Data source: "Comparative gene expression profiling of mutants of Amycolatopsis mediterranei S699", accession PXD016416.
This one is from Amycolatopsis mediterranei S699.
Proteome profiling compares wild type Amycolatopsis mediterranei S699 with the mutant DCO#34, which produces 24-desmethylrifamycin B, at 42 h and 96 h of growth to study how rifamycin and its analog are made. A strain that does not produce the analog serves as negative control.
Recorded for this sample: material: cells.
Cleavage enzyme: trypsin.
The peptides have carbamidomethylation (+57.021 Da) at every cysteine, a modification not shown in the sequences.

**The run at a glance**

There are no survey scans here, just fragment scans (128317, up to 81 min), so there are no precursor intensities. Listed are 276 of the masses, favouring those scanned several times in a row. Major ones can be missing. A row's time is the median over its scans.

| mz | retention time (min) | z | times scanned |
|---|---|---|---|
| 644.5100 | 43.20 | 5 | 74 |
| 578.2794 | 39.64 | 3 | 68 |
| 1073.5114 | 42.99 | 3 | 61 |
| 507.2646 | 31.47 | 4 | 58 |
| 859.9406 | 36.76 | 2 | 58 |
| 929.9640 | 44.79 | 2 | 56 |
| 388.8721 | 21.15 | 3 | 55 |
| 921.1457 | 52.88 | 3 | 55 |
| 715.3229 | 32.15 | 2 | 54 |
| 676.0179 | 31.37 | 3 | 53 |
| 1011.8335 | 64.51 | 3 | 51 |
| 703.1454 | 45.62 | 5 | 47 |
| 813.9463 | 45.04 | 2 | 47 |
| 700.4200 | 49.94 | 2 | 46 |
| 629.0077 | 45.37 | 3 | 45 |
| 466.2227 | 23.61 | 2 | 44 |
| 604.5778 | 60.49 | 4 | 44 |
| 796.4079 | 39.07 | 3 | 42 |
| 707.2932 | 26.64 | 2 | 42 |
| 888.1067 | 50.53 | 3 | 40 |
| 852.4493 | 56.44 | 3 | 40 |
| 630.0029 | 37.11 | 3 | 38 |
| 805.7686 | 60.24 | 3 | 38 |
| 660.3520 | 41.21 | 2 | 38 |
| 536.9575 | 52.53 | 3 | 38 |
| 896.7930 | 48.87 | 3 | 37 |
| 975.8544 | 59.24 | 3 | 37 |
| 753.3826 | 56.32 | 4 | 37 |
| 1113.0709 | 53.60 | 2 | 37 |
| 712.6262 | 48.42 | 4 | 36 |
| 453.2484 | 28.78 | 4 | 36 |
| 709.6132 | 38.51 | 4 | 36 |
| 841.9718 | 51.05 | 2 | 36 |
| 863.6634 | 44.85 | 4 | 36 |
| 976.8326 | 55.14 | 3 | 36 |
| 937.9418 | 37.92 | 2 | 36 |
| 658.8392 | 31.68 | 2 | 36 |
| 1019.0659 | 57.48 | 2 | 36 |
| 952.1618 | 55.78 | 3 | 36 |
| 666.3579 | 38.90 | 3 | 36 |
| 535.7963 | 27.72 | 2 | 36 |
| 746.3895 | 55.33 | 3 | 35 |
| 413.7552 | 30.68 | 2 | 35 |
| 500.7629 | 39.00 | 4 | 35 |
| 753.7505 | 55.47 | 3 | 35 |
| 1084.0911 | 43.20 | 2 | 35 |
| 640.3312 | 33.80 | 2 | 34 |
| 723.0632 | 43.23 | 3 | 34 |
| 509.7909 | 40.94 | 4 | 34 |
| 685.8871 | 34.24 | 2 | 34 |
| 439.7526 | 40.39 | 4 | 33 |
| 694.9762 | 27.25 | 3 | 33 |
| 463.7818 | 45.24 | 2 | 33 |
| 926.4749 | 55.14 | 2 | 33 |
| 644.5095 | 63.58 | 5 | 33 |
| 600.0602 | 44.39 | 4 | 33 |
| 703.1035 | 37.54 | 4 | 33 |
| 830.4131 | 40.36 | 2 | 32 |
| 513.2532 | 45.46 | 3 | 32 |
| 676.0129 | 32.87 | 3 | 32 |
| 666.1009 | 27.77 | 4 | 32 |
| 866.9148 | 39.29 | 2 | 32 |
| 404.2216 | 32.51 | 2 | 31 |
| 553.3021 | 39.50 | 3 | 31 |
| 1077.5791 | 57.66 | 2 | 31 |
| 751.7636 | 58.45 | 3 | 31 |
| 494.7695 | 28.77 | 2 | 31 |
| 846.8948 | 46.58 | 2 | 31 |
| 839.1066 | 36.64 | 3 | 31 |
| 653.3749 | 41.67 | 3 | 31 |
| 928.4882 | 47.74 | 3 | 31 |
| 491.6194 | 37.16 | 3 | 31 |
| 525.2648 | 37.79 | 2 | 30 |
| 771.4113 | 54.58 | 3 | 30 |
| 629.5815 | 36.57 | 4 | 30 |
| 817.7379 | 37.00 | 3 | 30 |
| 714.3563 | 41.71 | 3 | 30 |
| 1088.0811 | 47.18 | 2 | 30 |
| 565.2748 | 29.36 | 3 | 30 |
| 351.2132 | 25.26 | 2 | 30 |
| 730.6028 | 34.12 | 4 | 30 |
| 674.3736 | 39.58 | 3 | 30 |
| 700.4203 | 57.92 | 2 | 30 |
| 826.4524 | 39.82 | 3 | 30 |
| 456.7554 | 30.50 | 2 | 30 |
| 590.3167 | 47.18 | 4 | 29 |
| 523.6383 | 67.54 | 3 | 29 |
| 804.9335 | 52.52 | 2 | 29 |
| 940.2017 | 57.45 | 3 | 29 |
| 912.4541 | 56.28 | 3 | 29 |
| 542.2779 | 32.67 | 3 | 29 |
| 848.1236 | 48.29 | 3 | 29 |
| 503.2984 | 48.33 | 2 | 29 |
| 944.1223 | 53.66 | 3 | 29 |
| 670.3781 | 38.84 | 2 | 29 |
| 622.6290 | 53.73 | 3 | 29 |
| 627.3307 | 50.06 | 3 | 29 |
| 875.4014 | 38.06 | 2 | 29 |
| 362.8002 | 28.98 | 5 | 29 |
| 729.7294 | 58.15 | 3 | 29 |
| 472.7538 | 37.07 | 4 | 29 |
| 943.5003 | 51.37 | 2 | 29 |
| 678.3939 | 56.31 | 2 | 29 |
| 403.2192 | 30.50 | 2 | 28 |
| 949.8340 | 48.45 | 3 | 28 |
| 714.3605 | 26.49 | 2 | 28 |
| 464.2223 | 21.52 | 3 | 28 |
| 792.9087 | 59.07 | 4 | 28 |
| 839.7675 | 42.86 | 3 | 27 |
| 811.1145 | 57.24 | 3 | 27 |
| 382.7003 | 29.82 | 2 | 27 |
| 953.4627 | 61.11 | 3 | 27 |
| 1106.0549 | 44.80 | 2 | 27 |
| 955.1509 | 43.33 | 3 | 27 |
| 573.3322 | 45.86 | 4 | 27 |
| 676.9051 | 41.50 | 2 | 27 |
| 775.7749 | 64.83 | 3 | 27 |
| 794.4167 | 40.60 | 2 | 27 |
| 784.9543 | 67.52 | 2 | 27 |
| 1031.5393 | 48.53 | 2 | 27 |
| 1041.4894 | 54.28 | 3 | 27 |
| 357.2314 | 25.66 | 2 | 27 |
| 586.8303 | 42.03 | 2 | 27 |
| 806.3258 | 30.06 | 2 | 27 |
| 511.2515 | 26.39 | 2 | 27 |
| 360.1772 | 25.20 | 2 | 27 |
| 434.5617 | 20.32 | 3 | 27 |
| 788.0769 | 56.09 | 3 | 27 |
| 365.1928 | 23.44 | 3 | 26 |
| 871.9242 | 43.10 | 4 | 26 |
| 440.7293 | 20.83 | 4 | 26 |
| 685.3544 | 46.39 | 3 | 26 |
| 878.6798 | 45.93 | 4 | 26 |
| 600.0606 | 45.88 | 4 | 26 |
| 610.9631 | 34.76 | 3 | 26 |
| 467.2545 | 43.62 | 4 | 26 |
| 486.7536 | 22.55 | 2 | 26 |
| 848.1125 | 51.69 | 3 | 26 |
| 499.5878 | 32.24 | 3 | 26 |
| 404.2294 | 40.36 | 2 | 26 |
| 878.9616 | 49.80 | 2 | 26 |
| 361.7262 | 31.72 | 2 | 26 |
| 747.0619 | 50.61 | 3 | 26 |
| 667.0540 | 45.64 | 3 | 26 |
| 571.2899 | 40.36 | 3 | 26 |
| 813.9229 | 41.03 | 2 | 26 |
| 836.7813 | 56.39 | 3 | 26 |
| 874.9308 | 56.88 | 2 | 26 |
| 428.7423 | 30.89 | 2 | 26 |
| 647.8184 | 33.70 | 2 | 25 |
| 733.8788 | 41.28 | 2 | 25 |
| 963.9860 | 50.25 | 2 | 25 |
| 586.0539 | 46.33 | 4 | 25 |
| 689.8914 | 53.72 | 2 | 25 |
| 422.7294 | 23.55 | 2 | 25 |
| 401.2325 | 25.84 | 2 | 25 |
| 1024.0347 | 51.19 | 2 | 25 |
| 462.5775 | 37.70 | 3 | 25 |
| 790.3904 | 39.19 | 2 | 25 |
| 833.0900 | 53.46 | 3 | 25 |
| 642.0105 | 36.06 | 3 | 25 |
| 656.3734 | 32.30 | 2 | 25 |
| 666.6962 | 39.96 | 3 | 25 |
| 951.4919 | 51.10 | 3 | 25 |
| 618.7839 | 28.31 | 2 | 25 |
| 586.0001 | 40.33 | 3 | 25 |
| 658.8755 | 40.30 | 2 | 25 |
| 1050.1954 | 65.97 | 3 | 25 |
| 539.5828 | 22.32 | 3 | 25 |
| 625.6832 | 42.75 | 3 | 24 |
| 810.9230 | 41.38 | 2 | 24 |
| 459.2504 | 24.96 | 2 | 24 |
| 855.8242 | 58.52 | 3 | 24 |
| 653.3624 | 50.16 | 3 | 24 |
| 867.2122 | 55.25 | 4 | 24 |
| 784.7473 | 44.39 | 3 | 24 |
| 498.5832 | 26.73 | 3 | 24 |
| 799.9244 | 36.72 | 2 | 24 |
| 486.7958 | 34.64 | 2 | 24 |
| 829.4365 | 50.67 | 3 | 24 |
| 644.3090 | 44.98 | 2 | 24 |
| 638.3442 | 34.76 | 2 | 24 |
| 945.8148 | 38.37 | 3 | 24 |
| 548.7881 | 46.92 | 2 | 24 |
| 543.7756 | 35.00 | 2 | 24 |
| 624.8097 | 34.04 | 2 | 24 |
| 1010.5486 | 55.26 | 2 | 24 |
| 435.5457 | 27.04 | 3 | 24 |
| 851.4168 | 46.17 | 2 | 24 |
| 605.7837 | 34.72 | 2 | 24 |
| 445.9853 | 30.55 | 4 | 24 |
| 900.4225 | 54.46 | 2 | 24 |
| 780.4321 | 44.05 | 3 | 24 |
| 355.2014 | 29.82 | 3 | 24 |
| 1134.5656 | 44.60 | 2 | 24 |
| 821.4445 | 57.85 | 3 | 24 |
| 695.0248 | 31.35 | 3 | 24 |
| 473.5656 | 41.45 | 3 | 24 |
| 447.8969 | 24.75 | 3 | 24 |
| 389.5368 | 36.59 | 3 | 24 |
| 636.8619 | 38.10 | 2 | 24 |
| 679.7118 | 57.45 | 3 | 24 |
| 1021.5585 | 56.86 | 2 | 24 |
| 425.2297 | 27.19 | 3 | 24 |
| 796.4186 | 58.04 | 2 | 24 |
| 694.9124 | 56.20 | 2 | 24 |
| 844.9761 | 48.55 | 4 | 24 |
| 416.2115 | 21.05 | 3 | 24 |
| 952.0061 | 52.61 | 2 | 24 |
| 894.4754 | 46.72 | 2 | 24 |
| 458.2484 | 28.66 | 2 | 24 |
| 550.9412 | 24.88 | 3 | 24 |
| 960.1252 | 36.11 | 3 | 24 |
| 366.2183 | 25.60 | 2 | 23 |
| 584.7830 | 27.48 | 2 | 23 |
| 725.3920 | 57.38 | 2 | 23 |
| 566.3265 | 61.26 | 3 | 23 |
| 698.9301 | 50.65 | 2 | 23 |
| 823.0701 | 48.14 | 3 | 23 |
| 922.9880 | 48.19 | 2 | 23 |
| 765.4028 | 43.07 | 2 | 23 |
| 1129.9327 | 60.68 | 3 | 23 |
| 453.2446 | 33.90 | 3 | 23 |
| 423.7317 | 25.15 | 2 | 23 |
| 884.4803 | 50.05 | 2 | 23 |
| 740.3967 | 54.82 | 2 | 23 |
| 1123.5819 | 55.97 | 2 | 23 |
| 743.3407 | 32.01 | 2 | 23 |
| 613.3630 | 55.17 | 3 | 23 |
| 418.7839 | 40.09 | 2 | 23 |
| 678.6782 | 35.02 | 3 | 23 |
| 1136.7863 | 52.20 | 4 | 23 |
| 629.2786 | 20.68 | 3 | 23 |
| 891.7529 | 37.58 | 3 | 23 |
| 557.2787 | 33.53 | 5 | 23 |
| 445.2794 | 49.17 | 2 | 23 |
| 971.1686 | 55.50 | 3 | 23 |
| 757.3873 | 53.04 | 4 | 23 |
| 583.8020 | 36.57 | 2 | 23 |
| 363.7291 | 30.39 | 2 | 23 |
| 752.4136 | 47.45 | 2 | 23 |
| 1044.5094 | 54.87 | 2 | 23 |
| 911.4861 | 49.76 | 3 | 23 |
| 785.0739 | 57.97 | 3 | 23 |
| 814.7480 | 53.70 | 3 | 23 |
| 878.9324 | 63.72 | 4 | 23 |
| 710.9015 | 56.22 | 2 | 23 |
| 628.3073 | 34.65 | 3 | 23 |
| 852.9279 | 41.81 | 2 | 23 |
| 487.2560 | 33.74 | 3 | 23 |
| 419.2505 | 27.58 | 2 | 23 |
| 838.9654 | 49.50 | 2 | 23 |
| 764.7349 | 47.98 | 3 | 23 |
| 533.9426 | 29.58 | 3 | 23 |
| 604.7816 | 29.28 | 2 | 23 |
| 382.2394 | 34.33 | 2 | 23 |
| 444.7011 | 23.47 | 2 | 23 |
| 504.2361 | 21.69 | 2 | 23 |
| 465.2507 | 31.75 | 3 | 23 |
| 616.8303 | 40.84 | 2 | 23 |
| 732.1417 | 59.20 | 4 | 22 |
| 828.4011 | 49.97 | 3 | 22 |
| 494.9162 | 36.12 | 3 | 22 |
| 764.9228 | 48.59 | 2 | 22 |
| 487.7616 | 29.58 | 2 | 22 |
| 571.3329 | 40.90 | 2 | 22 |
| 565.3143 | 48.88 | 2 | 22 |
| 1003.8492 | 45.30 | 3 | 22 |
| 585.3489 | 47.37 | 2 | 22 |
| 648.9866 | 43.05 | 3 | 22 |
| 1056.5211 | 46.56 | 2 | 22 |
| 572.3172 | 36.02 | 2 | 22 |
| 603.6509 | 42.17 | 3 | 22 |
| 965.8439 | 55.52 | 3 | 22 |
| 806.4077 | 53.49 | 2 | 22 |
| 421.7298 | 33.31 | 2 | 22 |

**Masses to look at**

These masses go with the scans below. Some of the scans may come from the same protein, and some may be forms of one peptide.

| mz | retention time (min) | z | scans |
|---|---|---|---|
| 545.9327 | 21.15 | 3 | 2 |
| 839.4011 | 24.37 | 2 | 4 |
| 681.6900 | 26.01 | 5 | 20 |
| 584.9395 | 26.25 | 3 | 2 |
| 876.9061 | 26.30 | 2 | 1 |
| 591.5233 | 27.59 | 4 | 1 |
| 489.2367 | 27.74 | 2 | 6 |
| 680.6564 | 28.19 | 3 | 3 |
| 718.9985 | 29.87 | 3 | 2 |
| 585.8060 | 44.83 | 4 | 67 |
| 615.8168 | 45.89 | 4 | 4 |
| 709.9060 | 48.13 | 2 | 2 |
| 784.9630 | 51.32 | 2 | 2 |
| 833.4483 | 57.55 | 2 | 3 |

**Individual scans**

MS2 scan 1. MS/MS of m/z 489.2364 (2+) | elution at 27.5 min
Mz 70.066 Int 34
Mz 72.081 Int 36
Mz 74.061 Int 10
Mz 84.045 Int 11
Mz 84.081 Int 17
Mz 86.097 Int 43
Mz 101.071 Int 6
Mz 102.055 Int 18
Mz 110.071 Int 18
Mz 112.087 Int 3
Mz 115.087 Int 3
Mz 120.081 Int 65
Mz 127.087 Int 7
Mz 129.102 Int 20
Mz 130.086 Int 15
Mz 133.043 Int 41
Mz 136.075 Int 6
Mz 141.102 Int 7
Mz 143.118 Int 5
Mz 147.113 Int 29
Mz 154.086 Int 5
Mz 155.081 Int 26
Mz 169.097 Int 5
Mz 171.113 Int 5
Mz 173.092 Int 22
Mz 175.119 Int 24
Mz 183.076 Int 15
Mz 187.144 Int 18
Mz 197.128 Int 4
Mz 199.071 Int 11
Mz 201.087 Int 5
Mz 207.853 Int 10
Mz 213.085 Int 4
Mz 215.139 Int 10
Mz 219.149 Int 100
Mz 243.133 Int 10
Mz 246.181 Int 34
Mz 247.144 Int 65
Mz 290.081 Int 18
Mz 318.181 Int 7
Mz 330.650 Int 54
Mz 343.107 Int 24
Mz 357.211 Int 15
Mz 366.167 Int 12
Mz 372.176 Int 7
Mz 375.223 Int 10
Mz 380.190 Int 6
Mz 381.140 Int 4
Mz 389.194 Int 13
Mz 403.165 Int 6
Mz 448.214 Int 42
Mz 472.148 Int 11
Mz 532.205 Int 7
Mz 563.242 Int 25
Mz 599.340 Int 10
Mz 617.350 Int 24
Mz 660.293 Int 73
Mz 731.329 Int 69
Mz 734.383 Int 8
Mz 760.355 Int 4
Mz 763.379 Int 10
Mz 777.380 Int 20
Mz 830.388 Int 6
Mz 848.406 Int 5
Peaks accounted for: imm P 70.066, imm V 72.081, imm E-18 84.045, imm E 102.055, imm R-17 112.087, imm F 120.081, int(AP-28) 141.102, int(VA-28) 143.118, int(AP) 169.097, int(VA) 171.113, y1 175.119, int(PD) 213.085, a2 219.149, b2 247.144, b3 318.181, y6^2 330.650, y7^2 366.167, y4 448.214, y5 563.242, y6 660.293, y7 731.329
Hits: {"FVAPDGSER": "95%"}
Source protein: Phosphoenolpyruvate carboxykinase [GTP] (pckG, A0A9R0P7W2)

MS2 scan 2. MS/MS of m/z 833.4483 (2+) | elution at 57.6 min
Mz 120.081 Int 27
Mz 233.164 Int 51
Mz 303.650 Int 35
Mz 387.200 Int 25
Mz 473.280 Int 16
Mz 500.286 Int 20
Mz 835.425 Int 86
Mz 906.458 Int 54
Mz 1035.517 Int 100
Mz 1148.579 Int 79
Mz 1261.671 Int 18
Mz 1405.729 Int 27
Peaks accounted for: imm F 120.081, a2 233.164, b4-18 387.200, b5-18 500.286, y7 835.425, y8 906.458, y9 1035.517, y10 1148.579, y11 1261.671, y13 1405.729
Hits: {"LFGSLIEAGLVDEFR": "90%"}
Source protein: 5-amino-6-(5-phosphoribosylamino)uracil reductase (RAM_39230, A0A9R0P4S5)

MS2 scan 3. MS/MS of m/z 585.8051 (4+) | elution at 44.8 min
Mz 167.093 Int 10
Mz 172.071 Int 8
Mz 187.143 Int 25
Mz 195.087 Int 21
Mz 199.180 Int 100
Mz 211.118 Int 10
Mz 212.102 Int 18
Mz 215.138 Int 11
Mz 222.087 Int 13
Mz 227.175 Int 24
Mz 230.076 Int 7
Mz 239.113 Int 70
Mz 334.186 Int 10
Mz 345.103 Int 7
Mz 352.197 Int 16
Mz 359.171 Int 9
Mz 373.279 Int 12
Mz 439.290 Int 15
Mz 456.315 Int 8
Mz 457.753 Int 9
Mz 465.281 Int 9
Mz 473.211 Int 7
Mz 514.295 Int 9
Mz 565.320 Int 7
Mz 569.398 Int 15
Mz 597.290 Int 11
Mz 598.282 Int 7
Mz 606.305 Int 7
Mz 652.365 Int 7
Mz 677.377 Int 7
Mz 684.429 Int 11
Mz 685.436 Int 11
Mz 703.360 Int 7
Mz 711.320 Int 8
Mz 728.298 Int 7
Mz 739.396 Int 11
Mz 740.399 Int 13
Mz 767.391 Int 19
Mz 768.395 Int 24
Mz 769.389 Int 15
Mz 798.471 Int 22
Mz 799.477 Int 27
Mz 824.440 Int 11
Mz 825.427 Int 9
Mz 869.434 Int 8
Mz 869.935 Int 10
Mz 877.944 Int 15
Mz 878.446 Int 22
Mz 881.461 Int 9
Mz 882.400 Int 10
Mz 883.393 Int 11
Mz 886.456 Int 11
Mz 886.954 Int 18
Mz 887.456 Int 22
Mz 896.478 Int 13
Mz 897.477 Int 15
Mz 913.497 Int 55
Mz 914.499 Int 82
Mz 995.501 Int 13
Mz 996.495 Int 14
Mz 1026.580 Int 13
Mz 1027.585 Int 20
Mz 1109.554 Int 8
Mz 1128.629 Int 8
Peaks accounted for: no assignments
Hits: unidentified

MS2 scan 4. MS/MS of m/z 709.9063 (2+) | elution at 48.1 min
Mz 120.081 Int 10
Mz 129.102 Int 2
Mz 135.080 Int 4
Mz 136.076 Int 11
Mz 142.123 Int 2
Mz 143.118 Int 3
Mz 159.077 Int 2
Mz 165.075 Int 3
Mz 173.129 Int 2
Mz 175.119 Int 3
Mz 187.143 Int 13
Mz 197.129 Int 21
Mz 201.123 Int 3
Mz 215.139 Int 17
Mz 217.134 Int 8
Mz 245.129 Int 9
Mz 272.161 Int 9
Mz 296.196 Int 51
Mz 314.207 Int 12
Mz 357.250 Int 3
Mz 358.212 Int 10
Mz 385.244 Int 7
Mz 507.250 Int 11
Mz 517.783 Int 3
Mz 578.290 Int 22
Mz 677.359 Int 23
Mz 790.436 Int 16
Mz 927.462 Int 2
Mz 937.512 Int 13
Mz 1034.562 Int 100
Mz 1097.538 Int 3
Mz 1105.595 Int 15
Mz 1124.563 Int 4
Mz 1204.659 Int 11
Peaks accounted for: imm F 120.081, int(GT) 159.077, int(TV-28) 173.129, y1 175.119, a2 187.143, b2-18 197.129, int(TV) 201.123, b2 215.139, y2-17 245.129, int(TVA) 272.161, b3-18 296.196, b3 314.207, a4 357.250, int(PFL) 358.212, b4 385.244, y5 507.250, y10^2 517.783, y6 578.290, y7 677.359, y8 790.436, y9 937.512, y10 1034.562, y11 1105.595, y12 1204.659
Hits: {"LTVAPFLVAGTSSR": "99%"}
Source protein: 5-amino-6-(5-phosphoribosylamino)uracil reductase (RAM_39230, A0A9R0P4S5)

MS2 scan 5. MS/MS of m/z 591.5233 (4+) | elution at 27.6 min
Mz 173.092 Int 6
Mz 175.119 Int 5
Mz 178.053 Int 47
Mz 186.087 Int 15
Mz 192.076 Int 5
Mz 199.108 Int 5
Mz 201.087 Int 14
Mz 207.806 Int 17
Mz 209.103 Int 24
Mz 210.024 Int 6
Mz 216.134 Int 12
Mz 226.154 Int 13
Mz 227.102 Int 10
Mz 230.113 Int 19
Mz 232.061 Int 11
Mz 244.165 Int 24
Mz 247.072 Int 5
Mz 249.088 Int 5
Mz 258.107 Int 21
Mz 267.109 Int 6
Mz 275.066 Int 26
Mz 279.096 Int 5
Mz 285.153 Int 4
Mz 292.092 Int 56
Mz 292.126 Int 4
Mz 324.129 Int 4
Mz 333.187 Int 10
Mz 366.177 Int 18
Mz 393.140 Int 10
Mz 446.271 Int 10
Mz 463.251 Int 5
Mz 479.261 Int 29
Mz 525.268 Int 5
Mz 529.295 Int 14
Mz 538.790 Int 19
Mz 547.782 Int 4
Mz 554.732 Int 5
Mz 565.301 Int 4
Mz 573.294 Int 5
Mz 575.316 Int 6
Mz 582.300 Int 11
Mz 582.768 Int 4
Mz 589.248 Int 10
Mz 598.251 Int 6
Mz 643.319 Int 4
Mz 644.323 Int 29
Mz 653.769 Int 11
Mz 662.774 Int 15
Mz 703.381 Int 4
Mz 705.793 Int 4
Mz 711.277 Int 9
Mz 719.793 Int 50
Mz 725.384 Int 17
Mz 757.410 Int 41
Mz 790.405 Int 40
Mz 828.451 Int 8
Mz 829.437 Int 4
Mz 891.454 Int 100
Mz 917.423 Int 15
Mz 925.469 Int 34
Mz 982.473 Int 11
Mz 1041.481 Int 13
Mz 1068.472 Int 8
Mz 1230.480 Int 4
Peaks accounted for: b2 209.103, y2-18 226.154, y2 244.165, b3 324.129, y9^2 463.251, y5 529.295, b11^2 554.732, b12-18^2 589.248, b12^2 598.251, y6 644.323, b13-18^2 653.769, b13^2 662.774, b14-17^2 711.277, b14^2 719.793, y7 757.410, y8 828.451
Hits: {"AHDSVTSHGSESENPAIDSPTPK": "99%"}
Source protein: Catalase-peroxidase (katG, A0A9R0NXZ1)

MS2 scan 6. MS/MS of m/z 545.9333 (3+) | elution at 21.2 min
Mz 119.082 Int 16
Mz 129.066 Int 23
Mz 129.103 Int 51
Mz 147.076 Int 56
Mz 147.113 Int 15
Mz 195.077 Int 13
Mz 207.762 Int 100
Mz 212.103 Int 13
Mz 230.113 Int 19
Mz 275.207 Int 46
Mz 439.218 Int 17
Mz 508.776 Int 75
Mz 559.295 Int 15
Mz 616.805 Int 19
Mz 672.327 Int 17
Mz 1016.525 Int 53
Peaks accounted for: y1-18 129.103, a2 147.076, y1 147.113, int(TQ-18) 212.103, int(TQ) 230.113, y2 275.207, y10^2 508.776, y11^2 559.295, y12^2 616.805, y13-17^2 672.327, y10 1016.525
Hits: {"SSTQDTPSSAQGVDKK": "90%"}
Source protein: Catalase-peroxidase (katG, A0A9R0NXZ1)

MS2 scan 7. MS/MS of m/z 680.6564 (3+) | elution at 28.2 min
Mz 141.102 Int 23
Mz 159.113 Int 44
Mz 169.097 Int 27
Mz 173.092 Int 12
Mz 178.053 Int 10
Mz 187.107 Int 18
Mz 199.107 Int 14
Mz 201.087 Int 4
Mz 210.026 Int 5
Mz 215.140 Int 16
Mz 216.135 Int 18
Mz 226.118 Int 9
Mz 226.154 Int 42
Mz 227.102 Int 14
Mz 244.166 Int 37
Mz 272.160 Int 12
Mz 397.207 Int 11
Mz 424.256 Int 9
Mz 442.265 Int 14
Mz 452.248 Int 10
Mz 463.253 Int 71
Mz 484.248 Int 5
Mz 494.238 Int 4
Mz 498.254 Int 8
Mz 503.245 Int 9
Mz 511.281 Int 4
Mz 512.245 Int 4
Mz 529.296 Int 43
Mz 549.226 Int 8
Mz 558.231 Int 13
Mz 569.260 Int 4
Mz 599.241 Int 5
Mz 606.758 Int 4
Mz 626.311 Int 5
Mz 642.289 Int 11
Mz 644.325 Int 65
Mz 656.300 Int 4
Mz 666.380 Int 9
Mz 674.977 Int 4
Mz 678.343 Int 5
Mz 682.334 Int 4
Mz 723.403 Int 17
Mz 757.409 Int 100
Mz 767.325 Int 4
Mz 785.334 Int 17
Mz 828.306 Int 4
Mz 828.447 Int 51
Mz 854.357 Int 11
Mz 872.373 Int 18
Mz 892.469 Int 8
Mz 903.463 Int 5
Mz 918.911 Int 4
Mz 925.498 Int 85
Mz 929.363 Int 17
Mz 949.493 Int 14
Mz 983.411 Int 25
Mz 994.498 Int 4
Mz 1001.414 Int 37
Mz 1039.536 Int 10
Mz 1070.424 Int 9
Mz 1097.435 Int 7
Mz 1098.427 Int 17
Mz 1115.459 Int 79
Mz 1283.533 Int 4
Compared with scan 5, this peptide measures about 323.12 Da lighter. The peaks in common include that scan's y2, y5, y6, y7, y8 and y9^2. Shifted by that mass, divided by the ion's charge: that scan's b14^2 to 558.231 (b11^2 here).
Peaks accounted for: a2 159.113, b2-18 169.097, b2 187.107, int(PT) 199.107, y2-18 226.154, y2 244.166, int(PAID) 397.207, y4-18 424.256, y4 442.265, y9^2 463.253, a5 484.248, b5-18 494.238, y5-18 511.281, b5 512.245, y5 529.296, b11-18^2 549.226, b11^2 558.231, b6 569.260, b12^2 606.758, y6-18 626.311, y6 644.325, b7 656.300, precursor-17^3 674.977, y7 757.409, b8-18 767.325, b8 785.334, y8 828.447, b9-18 854.357, b9 872.373, y18-17^2 918.911, y9 925.498, b10-18 983.411, b10 1001.414, y10 1039.536, b11-18 1097.435, b11-17 1098.427, b11 1115.459, b13 1283.533
Hits: {"SVTSHGSESENPAIDSPTPK": "99%"}
Source protein: Catalase-peroxidase (katG, A0A9R0NXZ1)

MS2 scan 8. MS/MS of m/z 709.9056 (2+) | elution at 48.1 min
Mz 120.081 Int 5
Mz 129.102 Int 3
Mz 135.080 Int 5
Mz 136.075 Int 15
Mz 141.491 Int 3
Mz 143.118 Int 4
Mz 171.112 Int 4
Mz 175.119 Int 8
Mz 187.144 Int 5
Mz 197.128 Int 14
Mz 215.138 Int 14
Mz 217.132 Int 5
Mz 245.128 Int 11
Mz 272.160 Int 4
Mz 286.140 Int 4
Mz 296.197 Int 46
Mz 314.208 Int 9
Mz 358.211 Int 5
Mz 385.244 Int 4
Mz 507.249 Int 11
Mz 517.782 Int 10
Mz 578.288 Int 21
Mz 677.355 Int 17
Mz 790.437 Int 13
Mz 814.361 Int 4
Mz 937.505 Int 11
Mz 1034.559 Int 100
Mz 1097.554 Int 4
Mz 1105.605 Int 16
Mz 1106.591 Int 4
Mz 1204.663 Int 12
Same precursor as scan 4 and at about the same time. The peaks in common include that scan's y6, y7, y8, y9, y10, y10^2, y11 and y12.
Peaks accounted for: imm F 120.081, int(VA-28) 143.118, int(VA) 171.112, y1 175.119, a2 187.144, b2-18 197.128, b2 215.138, int(PF-28) 217.132, int(PF) 245.128, int(TVA) 272.160, b3-18 296.197, b3 314.208, int(PFL) 358.211, b4 385.244, y5 507.249, y10^2 517.782, y6 578.288, y7 677.355, y8 790.437, y9 937.505, y10 1034.559, y11 1105.605, y12 1204.663
Hits: {"LTVAPFLVAGTSSR": "99%"}
Source protein: 5-amino-6-(5-phosphoribosylamino)uracil reductase (RAM_39230, A0A9R0P4S5)

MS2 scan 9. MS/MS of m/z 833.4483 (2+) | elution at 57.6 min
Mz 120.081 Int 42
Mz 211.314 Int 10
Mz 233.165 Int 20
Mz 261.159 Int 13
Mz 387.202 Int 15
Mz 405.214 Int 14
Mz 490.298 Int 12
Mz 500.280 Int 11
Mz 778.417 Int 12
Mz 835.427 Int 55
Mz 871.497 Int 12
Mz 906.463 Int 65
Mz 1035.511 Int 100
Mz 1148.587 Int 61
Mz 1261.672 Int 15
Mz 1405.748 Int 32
Same precursor as scan 2 and at about the same time. Recurring here: scan 2's y7, y8, y9, y10, y11 and y13.
Peaks accounted for: imm F 120.081, a2 233.165, b2 261.159, b4-18 387.202, b4 405.214, b5-18 500.280, y6 778.417, y7 835.427, y8 906.463, y9 1035.511, y10 1148.587, y11 1261.672, y13 1405.748
Hits: {"LFGSLIEAGLVDEFR": "99%"}
Source protein: 5-amino-6-(5-phosphoribosylamino)uracil reductase (RAM_39230, A0A9R0P4S5)

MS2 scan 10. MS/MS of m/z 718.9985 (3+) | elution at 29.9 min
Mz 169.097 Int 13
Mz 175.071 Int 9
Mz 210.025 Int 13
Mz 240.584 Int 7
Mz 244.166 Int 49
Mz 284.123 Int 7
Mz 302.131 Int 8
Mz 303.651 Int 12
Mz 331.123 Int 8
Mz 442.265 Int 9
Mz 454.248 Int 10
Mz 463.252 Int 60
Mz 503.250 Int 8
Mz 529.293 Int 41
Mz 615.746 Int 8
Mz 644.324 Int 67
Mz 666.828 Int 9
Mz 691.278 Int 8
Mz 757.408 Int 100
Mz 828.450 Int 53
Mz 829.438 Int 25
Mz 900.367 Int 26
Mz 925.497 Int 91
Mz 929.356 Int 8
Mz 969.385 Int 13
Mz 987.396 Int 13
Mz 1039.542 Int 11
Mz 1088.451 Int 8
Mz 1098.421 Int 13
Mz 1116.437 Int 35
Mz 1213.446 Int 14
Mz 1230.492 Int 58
Compared with scan 7, the neutral mass is about 115.03 Da heavier. Shared peaks include that scan's y4, y5, y6, y7, y8, y9, y9^2 and y10. Moved by the same mass: scan 7's b2 to 302.131 (b3 here), b8 to 900.367 (b9 here), b9 to 987.396 (b10 here), b10 to 1116.437 (b11 here), b11 to 1230.492 (b12 here).
Peaks accounted for: int(PA) 169.097, a2 175.071, y2 244.166, b3-18 284.123, b3 302.131, int(SEN) 331.123, y4 442.265, y9-18^2 454.248, y9^2 463.252, y5 529.293, b12^2 615.746, y6 644.324, b14-17^2 691.278, y7 757.408, y8 828.450, b9 900.367, y9 925.497, b10-18 969.385, b10 987.396, y10 1039.542, a11 1088.451, b11-18 1098.421, b11 1116.437, b12-17 1213.446, b12 1230.492
Hits: {"DSVTSHGSESENPAIDSPTPK": "99%"}
Source protein: Catalase-peroxidase (katG, A0A9R0NXZ1)

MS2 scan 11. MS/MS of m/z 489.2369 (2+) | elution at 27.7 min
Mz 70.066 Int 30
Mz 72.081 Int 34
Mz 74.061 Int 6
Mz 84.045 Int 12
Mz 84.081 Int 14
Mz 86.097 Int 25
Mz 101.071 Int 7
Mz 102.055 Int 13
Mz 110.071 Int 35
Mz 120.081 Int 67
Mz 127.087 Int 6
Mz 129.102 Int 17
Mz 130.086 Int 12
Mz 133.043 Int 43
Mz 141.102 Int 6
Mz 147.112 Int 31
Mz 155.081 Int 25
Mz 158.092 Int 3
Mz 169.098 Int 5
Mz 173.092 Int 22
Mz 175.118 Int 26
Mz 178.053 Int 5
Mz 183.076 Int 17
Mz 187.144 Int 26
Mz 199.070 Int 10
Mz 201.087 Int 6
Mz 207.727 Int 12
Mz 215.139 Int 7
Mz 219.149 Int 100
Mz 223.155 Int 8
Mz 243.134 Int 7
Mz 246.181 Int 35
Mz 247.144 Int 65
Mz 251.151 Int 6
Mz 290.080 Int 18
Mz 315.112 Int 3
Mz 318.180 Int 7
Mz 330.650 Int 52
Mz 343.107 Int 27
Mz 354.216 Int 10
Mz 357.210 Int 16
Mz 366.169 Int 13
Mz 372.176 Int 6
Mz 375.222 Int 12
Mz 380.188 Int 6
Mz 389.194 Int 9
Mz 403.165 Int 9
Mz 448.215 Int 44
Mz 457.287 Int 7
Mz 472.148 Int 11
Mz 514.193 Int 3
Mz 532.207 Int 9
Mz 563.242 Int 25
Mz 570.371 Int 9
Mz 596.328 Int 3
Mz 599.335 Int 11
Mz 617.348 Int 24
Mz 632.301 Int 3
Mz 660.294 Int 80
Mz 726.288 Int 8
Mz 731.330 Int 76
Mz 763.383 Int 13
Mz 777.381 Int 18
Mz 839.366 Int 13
The same precursor as scan 1 and at about the same time. The peaks in common include that scan's b3, y1, y4, y5, y6, y6^2, y7 and y7^2.
Peaks accounted for: imm P 70.066, imm V 72.081, imm E-18 84.045, imm E 102.055, imm F 120.081, int(AP-28) 141.102, y1-17 158.092, int(AP) 169.098, y1 175.118, a2 219.149, b2 247.144, b3 318.180, y6^2 330.650, y7^2 366.169, y4 448.215, y5 563.242, y6 660.294, y7 731.330
Hits: {"FVAPDGSER": "90%"}
Source protein: Phosphoenolpyruvate carboxykinase [GTP] (pckG, A0A9R0P7W2)

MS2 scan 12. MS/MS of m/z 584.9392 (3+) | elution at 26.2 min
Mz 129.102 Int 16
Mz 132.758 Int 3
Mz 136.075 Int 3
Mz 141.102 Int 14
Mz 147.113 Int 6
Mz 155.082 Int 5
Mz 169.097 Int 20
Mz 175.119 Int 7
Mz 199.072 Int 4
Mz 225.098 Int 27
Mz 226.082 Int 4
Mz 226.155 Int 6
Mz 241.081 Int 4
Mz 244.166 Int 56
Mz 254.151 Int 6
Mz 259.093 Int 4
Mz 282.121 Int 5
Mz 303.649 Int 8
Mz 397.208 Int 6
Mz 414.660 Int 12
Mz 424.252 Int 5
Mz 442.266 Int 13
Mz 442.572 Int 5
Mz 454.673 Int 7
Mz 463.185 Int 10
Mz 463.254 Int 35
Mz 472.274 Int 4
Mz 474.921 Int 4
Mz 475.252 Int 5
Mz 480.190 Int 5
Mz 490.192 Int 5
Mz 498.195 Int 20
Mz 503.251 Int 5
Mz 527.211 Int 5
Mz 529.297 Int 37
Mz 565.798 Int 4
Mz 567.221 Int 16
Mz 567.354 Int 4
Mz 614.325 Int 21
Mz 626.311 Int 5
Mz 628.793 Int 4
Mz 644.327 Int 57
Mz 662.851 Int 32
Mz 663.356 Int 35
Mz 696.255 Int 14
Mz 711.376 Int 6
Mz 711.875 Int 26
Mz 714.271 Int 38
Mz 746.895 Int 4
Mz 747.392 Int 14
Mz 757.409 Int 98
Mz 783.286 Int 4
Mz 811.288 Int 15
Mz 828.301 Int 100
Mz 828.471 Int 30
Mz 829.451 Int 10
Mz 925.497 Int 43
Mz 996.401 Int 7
Relative to scan 7, the neutral mass is about 287.15 Da lighter. The peaks in common include that scan's y2, y4, y5, y6, y7, y9 and y9^2. Moved by the same mass, divided by the ion's charge: scan 7's b5 to 225.098 (b2 here), b8 to 498.195 (b5 here), b10 to 714.271 (b7 here), b11^2 to 414.660 (b8^2 here), b12^2 to 463.185 (b9^2 here).
Peaks accounted for: y1-18 129.102, int(PA-28) 141.102, y1 147.113, int(PA) 169.097, b2 225.098, y2-18 226.155, y2 244.166, b3 282.121, int(PAID) 397.208, b8^2 414.660, y4-18 424.252, y4 442.266, b9-17^2 454.673, b9^2 463.185, y9^2 463.254, b10-17^2 490.192, b5 498.195, y5 529.297, b6-18 567.221, y6-18 626.311, y6 644.327, b7-18 696.255, b7 714.271, y7 757.409, b8-17 811.288, y9 925.497, b10 996.401
Hits: {"SHGSESENPAIDSPTPK": "99%"}
Source protein: Catalase-peroxidase (katG, A0A9R0NXZ1)

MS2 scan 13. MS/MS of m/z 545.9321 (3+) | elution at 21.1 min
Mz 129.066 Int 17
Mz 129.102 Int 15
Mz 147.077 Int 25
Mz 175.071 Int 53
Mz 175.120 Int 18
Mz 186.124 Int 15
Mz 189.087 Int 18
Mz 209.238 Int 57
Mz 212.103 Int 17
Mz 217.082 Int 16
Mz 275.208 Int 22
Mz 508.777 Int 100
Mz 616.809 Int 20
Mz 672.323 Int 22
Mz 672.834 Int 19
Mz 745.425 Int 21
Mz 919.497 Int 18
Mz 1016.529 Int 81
The same precursor as scan 6 and at about the same time. The peaks in common include scan 6's y2, y10, y10^2 and y12^2.
Peaks accounted for: y1-18 129.102, a2 147.077, b2 175.071, int(ST) 189.087, int(DT) 217.082, y2 275.208, y10^2 508.777, y12^2 616.809, y13-17^2 672.323, y7 745.425, y9 919.497, y10 1016.529
Hits: {"SSTQDTPSSAQGVDKK": "90%"}
Source protein: Catalase-peroxidase (katG, A0A9R0NXZ1)

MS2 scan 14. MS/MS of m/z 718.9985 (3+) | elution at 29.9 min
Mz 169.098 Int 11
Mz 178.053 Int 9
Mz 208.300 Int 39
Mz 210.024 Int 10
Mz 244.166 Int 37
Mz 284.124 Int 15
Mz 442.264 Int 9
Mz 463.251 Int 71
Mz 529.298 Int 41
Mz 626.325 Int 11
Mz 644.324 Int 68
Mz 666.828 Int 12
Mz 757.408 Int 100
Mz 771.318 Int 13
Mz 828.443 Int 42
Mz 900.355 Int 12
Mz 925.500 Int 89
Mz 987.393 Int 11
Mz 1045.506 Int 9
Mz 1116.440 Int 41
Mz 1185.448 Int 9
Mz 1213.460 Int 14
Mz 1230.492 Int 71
Same precursor as scan 10 and at about the same time. Shared peaks include scan 10's y2, y4, y5, y6, y7, y8, y9 and y9^2.
Peaks accounted for: int(PA) 169.098, y2 244.166, b3-18 284.124, y4 442.264, y9^2 463.251, y5 529.298, y6-18 626.325, y6 644.324, y7 757.408, b8 771.318, y8 828.443, b9 900.355, y9 925.500, b10 987.393, b11 1116.440, b12-17 1213.460, b12 1230.492
Hits: {"DSVTSHGSESENPAIDSPTPK": "99%"}
Source protein: Catalase-peroxidase (katG, A0A9R0NXZ1)

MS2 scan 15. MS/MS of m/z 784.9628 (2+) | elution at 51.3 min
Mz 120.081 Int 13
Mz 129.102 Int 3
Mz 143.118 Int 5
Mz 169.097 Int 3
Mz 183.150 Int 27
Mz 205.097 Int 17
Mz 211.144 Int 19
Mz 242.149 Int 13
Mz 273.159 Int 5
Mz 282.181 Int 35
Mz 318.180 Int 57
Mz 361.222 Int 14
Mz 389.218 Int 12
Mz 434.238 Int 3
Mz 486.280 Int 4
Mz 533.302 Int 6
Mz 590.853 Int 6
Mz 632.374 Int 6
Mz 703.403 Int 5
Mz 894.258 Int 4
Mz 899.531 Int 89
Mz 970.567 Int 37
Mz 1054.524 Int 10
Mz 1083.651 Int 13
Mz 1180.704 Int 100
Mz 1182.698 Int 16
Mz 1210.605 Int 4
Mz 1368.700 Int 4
Peaks accounted for: imm F 120.081, int(AP) 169.097, int(PI-28) 183.150, b2 205.097, int(PI) 211.144, int(GLA) 242.149, int(LAP) 282.181, b3 318.180, a4 361.222, b4 389.218, y4 434.238, b5 486.280, y5 533.302, y12^2 590.853, y6 632.374, y7 703.403, y9 899.531, y10 970.567, y11 1083.651, y12 1180.704
Hits: {"FGLAPIAPVAVVTTGR": "99%"}
Source protein: 5-amino-6-(5-phosphoribosylamino)uracil reductase (RAM_39230, A0A9R0P4S5)

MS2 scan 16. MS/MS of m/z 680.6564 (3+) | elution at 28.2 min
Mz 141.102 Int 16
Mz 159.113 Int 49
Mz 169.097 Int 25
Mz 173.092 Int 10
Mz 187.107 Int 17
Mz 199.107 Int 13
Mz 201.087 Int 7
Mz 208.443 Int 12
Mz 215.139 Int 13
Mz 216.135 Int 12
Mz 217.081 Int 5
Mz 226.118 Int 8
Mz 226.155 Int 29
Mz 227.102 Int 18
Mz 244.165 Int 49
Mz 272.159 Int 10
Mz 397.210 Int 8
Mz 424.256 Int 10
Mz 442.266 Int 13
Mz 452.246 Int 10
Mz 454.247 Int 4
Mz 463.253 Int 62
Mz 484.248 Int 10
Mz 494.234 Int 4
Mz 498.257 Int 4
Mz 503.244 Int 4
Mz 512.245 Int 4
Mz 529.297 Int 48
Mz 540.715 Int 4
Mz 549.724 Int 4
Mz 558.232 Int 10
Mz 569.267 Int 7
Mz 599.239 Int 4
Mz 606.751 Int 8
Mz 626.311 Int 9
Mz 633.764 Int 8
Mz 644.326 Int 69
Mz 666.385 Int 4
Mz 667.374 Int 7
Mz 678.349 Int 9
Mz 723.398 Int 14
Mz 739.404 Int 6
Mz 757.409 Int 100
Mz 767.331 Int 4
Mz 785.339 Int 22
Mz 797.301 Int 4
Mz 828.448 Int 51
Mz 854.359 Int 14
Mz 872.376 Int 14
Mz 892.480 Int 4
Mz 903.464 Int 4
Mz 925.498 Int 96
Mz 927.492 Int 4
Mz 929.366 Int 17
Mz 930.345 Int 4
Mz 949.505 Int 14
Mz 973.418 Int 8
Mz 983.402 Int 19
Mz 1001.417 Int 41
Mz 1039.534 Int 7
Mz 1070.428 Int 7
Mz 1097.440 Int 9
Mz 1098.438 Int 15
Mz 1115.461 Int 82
Same precursor as scan 7 and at about the same time. The peaks in common include scan 7's y4, y5, y6, y7, y8, y9, y9^2 and y10.
Peaks accounted for: a2 159.113, b2-18 169.097, b2 187.107, int(PT) 199.107, int(SE) 217.081, y2-18 226.155, y2 244.165, int(PAID) 397.210, y4-18 424.256, y4 442.266, y9-18^2 454.247, y9^2 463.253, a5 484.248, b5-18 494.234, b5 512.245, y5 529.297, b11-17^2 549.724, b11^2 558.232, b6 569.267, y6-18 626.311, b13-17^2 633.764, y6 644.326, y7-18 739.404, y7 757.409, b8-18 767.331, b8 785.339, y8 828.448, b9-18 854.359, b9 872.376, y9 925.498, a10 973.418, b10-18 983.402, b10 1001.417, y10 1039.534, b11-18 1097.440, b11-17 1098.438, b11 1115.461
Hits: {"SVTSHGSESENPAIDSPTPK": "99%"}
Source protein: Catalase-peroxidase (katG, A0A9R0NXZ1)

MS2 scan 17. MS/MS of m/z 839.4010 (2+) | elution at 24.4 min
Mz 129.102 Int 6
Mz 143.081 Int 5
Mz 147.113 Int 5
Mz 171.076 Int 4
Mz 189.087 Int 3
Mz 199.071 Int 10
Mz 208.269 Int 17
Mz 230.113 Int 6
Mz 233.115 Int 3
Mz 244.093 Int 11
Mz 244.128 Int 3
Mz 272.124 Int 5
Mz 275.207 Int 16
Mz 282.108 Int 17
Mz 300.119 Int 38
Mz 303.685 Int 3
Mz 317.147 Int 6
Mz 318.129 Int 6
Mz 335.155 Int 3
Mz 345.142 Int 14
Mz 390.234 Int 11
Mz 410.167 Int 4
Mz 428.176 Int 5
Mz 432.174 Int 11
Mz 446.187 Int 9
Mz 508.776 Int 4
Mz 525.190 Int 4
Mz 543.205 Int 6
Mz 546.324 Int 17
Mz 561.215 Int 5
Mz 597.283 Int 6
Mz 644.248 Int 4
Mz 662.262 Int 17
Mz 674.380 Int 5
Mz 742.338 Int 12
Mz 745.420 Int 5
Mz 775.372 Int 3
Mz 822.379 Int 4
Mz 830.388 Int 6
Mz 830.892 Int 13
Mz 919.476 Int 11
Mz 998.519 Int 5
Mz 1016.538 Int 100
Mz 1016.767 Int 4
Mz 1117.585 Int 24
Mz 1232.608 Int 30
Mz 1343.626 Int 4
Compared with scan 6, the neutral mass is about 42.01 Da heavier. Recurring here: that scan's y1, y2, y10 and y10^2.
Peaks accounted for: y1-18 129.102, y1 147.113, a2 189.087, b2-18 199.071, int(TQ) 230.113, int(QD) 244.093, int(DK) 244.128, int(PSS) 272.124, y2 275.207, b3-18 300.119, int(STQ) 317.147, b3 318.129, int(TQD) 345.142, y3 390.234, b4-18 428.176, int(STQD) 432.174, b4 446.187, y10^2 508.776, b5-18 543.205, y5 546.324, b5 561.215, b6-18 644.248, b6 662.262, y6 674.380, y7 745.420, precursor-18^2 830.388, precursor-17^2 830.892, y9 919.476, y10-18 998.519, y10 1016.538, y11 1117.585, y12 1232.608
Hits: {"[Acetyl]-SSTQDTPSSAQGVDKK": "99%"}
Source protein: Catalase-peroxidase (katG, A0A9R0NXZ1)

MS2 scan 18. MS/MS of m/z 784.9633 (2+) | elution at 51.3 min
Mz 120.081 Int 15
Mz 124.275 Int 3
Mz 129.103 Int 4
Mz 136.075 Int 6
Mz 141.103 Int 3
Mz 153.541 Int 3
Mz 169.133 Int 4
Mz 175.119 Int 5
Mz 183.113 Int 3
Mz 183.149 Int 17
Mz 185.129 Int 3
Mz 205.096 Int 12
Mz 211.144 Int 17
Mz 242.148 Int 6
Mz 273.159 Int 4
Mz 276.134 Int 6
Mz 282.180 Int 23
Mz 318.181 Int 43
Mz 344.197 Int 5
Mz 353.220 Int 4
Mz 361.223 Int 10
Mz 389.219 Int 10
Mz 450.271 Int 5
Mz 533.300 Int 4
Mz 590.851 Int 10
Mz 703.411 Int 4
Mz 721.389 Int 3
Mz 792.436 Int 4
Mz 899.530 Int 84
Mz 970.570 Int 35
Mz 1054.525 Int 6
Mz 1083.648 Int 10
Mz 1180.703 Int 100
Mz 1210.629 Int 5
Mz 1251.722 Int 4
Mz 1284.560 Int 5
Same precursor as scan 15 and at about the same time. The peaks in common include scan 15's b4, y5, y7, y9, y10, y11, y12 and y12^2.
Peaks accounted for: imm F 120.081, y1 175.119, int(PI-28) 183.149, int(LA) 185.129, b2 205.096, int(PI) 211.144, int(GLA) 242.148, int(LAP) 282.180, b3 318.181, int(APIA) 353.220, a4 361.223, b4 389.219, y9^2 450.271, y5 533.300, y12^2 590.851, y7 703.411, y9 899.530, y10 970.570, y11 1083.648, y12 1180.703
Hits: {"FGLAPIAPVAVVTTGR": "99%"}
Source protein: 5-amino-6-(5-phosphoribosylamino)uracil reductase (RAM_39230, A0A9R0P4S5)

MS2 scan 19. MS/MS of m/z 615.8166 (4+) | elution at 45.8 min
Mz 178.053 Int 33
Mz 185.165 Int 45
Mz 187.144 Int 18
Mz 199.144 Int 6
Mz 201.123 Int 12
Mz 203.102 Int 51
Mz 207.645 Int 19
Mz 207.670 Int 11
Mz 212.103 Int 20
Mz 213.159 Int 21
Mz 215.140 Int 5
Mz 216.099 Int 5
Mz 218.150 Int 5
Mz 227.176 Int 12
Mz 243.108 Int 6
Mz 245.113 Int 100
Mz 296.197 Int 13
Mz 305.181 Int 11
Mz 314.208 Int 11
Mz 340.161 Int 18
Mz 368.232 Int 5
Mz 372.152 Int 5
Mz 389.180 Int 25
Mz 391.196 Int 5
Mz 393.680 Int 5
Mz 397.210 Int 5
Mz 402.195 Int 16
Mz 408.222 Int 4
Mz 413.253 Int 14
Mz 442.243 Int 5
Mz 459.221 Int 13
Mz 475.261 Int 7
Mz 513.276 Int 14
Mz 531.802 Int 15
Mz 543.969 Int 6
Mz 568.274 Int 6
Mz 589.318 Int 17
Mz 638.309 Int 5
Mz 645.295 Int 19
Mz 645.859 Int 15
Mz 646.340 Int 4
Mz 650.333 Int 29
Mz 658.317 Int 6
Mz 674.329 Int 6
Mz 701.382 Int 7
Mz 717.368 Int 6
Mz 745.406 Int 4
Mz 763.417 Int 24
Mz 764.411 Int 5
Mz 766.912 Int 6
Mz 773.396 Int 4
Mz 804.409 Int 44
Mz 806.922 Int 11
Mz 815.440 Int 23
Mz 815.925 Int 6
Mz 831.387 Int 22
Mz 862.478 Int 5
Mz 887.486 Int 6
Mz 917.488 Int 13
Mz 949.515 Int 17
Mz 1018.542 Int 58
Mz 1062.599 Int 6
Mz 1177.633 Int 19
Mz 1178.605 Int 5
Peaks accounted for: y2-17 201.123, b2 216.099, y2 218.150, y3 305.181, int(PNQ) 340.161, y4 442.243, b4 459.221, y9^2 475.261, y5 513.276, y10^2 531.802, y15^3 543.969, int(PNQLD) 568.274, y11^2 589.318, b5 645.295, y12^2 645.859, y6 650.333, y13-17^2 701.382, y7-18 745.406, y7 763.417, y14^2 766.912, y15-17^2 806.922, y15^2 815.440, b6 831.387, y8 862.478, y9 949.515, y10 1062.599, y11 1177.633
Hits: {"TNKDWWPNQLDLSVLHAHSAK": "99%"}
Source protein: Catalase-peroxidase (katG, A0A9R0NXZ1)

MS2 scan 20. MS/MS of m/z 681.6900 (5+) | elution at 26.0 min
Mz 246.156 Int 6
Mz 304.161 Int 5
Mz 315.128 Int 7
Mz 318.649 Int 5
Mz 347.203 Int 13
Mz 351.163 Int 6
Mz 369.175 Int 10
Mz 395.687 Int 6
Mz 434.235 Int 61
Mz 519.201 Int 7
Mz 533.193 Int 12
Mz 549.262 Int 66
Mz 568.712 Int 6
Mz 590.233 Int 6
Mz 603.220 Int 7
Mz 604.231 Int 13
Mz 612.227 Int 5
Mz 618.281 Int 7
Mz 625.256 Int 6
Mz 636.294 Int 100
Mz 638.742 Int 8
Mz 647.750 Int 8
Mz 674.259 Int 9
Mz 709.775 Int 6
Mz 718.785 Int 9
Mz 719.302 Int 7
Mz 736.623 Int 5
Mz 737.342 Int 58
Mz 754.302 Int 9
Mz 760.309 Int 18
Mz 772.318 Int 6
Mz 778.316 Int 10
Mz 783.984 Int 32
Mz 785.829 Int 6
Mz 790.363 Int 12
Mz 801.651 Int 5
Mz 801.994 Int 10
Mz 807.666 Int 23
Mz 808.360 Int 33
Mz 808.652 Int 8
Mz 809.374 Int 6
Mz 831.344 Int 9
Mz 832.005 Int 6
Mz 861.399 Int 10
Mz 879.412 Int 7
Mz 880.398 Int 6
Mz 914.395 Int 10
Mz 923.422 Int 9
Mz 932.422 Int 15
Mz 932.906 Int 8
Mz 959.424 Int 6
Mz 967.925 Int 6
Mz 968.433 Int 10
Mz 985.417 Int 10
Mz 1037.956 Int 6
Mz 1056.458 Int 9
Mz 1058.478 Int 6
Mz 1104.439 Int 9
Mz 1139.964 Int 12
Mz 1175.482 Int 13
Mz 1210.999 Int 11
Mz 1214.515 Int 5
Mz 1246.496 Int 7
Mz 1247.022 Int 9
Peaks accounted for: no assignments
Hits: no peptide assigned

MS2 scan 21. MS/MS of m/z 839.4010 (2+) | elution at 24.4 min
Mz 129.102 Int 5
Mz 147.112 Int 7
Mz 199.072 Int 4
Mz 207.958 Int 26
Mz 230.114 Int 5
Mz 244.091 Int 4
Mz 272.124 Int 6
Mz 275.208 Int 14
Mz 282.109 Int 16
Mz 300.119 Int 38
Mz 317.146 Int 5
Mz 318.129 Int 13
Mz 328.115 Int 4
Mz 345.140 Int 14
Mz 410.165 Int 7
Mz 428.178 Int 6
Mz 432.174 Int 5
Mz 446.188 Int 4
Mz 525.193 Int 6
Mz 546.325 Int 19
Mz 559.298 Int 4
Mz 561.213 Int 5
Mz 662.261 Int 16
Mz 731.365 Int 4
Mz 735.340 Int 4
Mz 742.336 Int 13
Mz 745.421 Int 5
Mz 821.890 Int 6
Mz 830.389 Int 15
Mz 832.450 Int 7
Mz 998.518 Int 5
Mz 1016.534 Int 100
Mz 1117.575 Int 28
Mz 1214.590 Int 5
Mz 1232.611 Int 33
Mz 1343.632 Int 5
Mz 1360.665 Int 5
Same precursor as scan 17 and at about the same time. The peaks in common include that scan's b6, y1, y2, y5, y7, y10, y11 and y12.
Peaks accounted for: y1-18 129.102, y1 147.112, b2-18 199.072, int(TQ) 230.114, int(QD) 244.091, int(PSS) 272.124, y2 275.208, b3-18 300.119, int(STQ) 317.146, b3 318.129, int(TQD) 345.140, b4-18 428.178, int(STQD) 432.174, b4 446.188, y5 546.325, y11^2 559.298, b5 561.213, b6 662.261, y14^2 731.365, y7 745.421, precursor-18^2 830.389, y8 832.450, y10-18 998.518, y10 1016.534, y11 1117.575, y12-18 1214.590, y12 1232.611, y13-17 1343.632, y13 1360.665
Hits: {"[Acetyl]-SSTQDTPSSAQGVDKK": "99%"}
Source protein: Catalase-peroxidase (katG, A0A9R0NXZ1)

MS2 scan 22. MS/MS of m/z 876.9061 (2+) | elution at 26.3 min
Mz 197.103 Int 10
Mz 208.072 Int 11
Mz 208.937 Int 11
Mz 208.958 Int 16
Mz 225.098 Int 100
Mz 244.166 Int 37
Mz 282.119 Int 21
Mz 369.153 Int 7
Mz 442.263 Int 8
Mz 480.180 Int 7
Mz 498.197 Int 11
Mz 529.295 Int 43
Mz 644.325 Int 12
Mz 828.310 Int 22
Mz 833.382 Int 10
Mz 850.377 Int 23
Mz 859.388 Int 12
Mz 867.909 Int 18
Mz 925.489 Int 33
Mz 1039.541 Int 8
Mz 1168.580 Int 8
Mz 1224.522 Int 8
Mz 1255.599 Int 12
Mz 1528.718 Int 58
Same neutral mass as scan 12, at another charge and at about the same time. Recurring here: that scan's b2, b3, b5, y2, y4, y5, y6 and y9.
Peaks accounted for: a2 197.103, b2 225.098, y2 244.166, b3 282.119, b4 369.153, y4 442.263, b5-18 480.180, b5 498.197, y5 529.295, y6 644.325, b8 828.310, y16^2 833.382, precursor-18^2 867.909, y9 925.489, y10 1039.541, y11 1168.580, b12 1224.522, y12 1255.599, y15 1528.718
Hits: {"SHGSESENPAIDSPTPK": "99%"}
Source protein: Catalase-peroxidase (katG, A0A9R0NXZ1)

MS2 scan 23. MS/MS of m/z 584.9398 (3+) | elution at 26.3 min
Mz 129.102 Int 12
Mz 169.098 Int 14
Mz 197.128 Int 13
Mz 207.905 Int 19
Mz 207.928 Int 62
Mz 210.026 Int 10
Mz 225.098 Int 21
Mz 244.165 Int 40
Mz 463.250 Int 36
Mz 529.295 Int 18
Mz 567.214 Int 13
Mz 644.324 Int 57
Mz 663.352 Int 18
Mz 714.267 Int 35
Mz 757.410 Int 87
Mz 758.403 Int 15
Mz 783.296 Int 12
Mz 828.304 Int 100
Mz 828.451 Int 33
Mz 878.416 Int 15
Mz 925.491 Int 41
Same neutral mass as scan 22, in a different charge state and at about the same time. Recurring here: scan 22's b2, b8, y2, y5, y6 and y9.
Peaks accounted for: y1-18 129.102, int(PA) 169.098, b2 225.098, y2 244.165, y9^2 463.250, y5 529.295, b6-18 567.214, y6 644.324, b7 714.267, y7 757.410, b8 828.304, y8 828.451, y9 925.491
Hits: {"SHGSESENPAIDSPTPK": "99%"}
Source protein: Catalase-peroxidase (katG, A0A9R0NXZ1)

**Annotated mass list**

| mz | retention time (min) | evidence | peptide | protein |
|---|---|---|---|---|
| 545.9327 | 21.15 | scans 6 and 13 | SSTQDTPSSAQGVDKK | katG |
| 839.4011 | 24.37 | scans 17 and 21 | [Acetyl]-SSTQDTPSSAQGVDKK | katG |
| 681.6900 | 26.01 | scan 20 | not assigned | - |
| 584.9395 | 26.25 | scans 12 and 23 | SHGSESENPAIDSPTPK | katG |
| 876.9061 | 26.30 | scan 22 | SHGSESENPAIDSPTPK | katG |
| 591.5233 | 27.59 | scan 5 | AHDSVTSHGSESENPAIDSPTPK | katG |
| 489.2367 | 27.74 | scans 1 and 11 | FVAPDGSER | pckG |
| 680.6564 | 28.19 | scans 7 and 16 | SVTSHGSESENPAIDSPTPK | katG |
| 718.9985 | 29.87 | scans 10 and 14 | DSVTSHGSESENPAIDSPTPK | katG |
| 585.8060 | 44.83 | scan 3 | not assigned | - |
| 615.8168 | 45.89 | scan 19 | TNKDWWPNQLDLSVLHAHSAK | katG |
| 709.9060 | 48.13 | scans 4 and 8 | LTVAPFLVAGTSSR | 5-amino-6-(5-phosphoribosylamino)uracil reductase (A0A9R0P4S5) |
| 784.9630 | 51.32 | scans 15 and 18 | FGLAPIAPVAVVTTGR | 5-amino-6-(5-phosphoribosylamino)uracil reductase (A0A9R0P4S5) |
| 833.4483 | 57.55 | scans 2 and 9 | LFGSLIEAGLVDEFR | 5-amino-6-(5-phosphoribosylamino)uracil reductase (A0A9R0P4S5) |

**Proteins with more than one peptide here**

- Scans 2, 4, 8, 9, 15 and 18: 3 peptides of 5-amino-6-(5-phosphoribosylamino)uracil reductase (RAM_39230, A0A9R0P4S5). These scans cover residues 98-113 and 185-213 of its 245 residues.
- Scans 5, 6, 7, 10, 12, 13, 14, 16, 17, 19, 21, 22 and 23: 6 peptides of Catalase-peroxidase (katG, A0A9R0NXZ1). These scans cover residues 2-17, 25-47 and 54-74 of its 757 residues.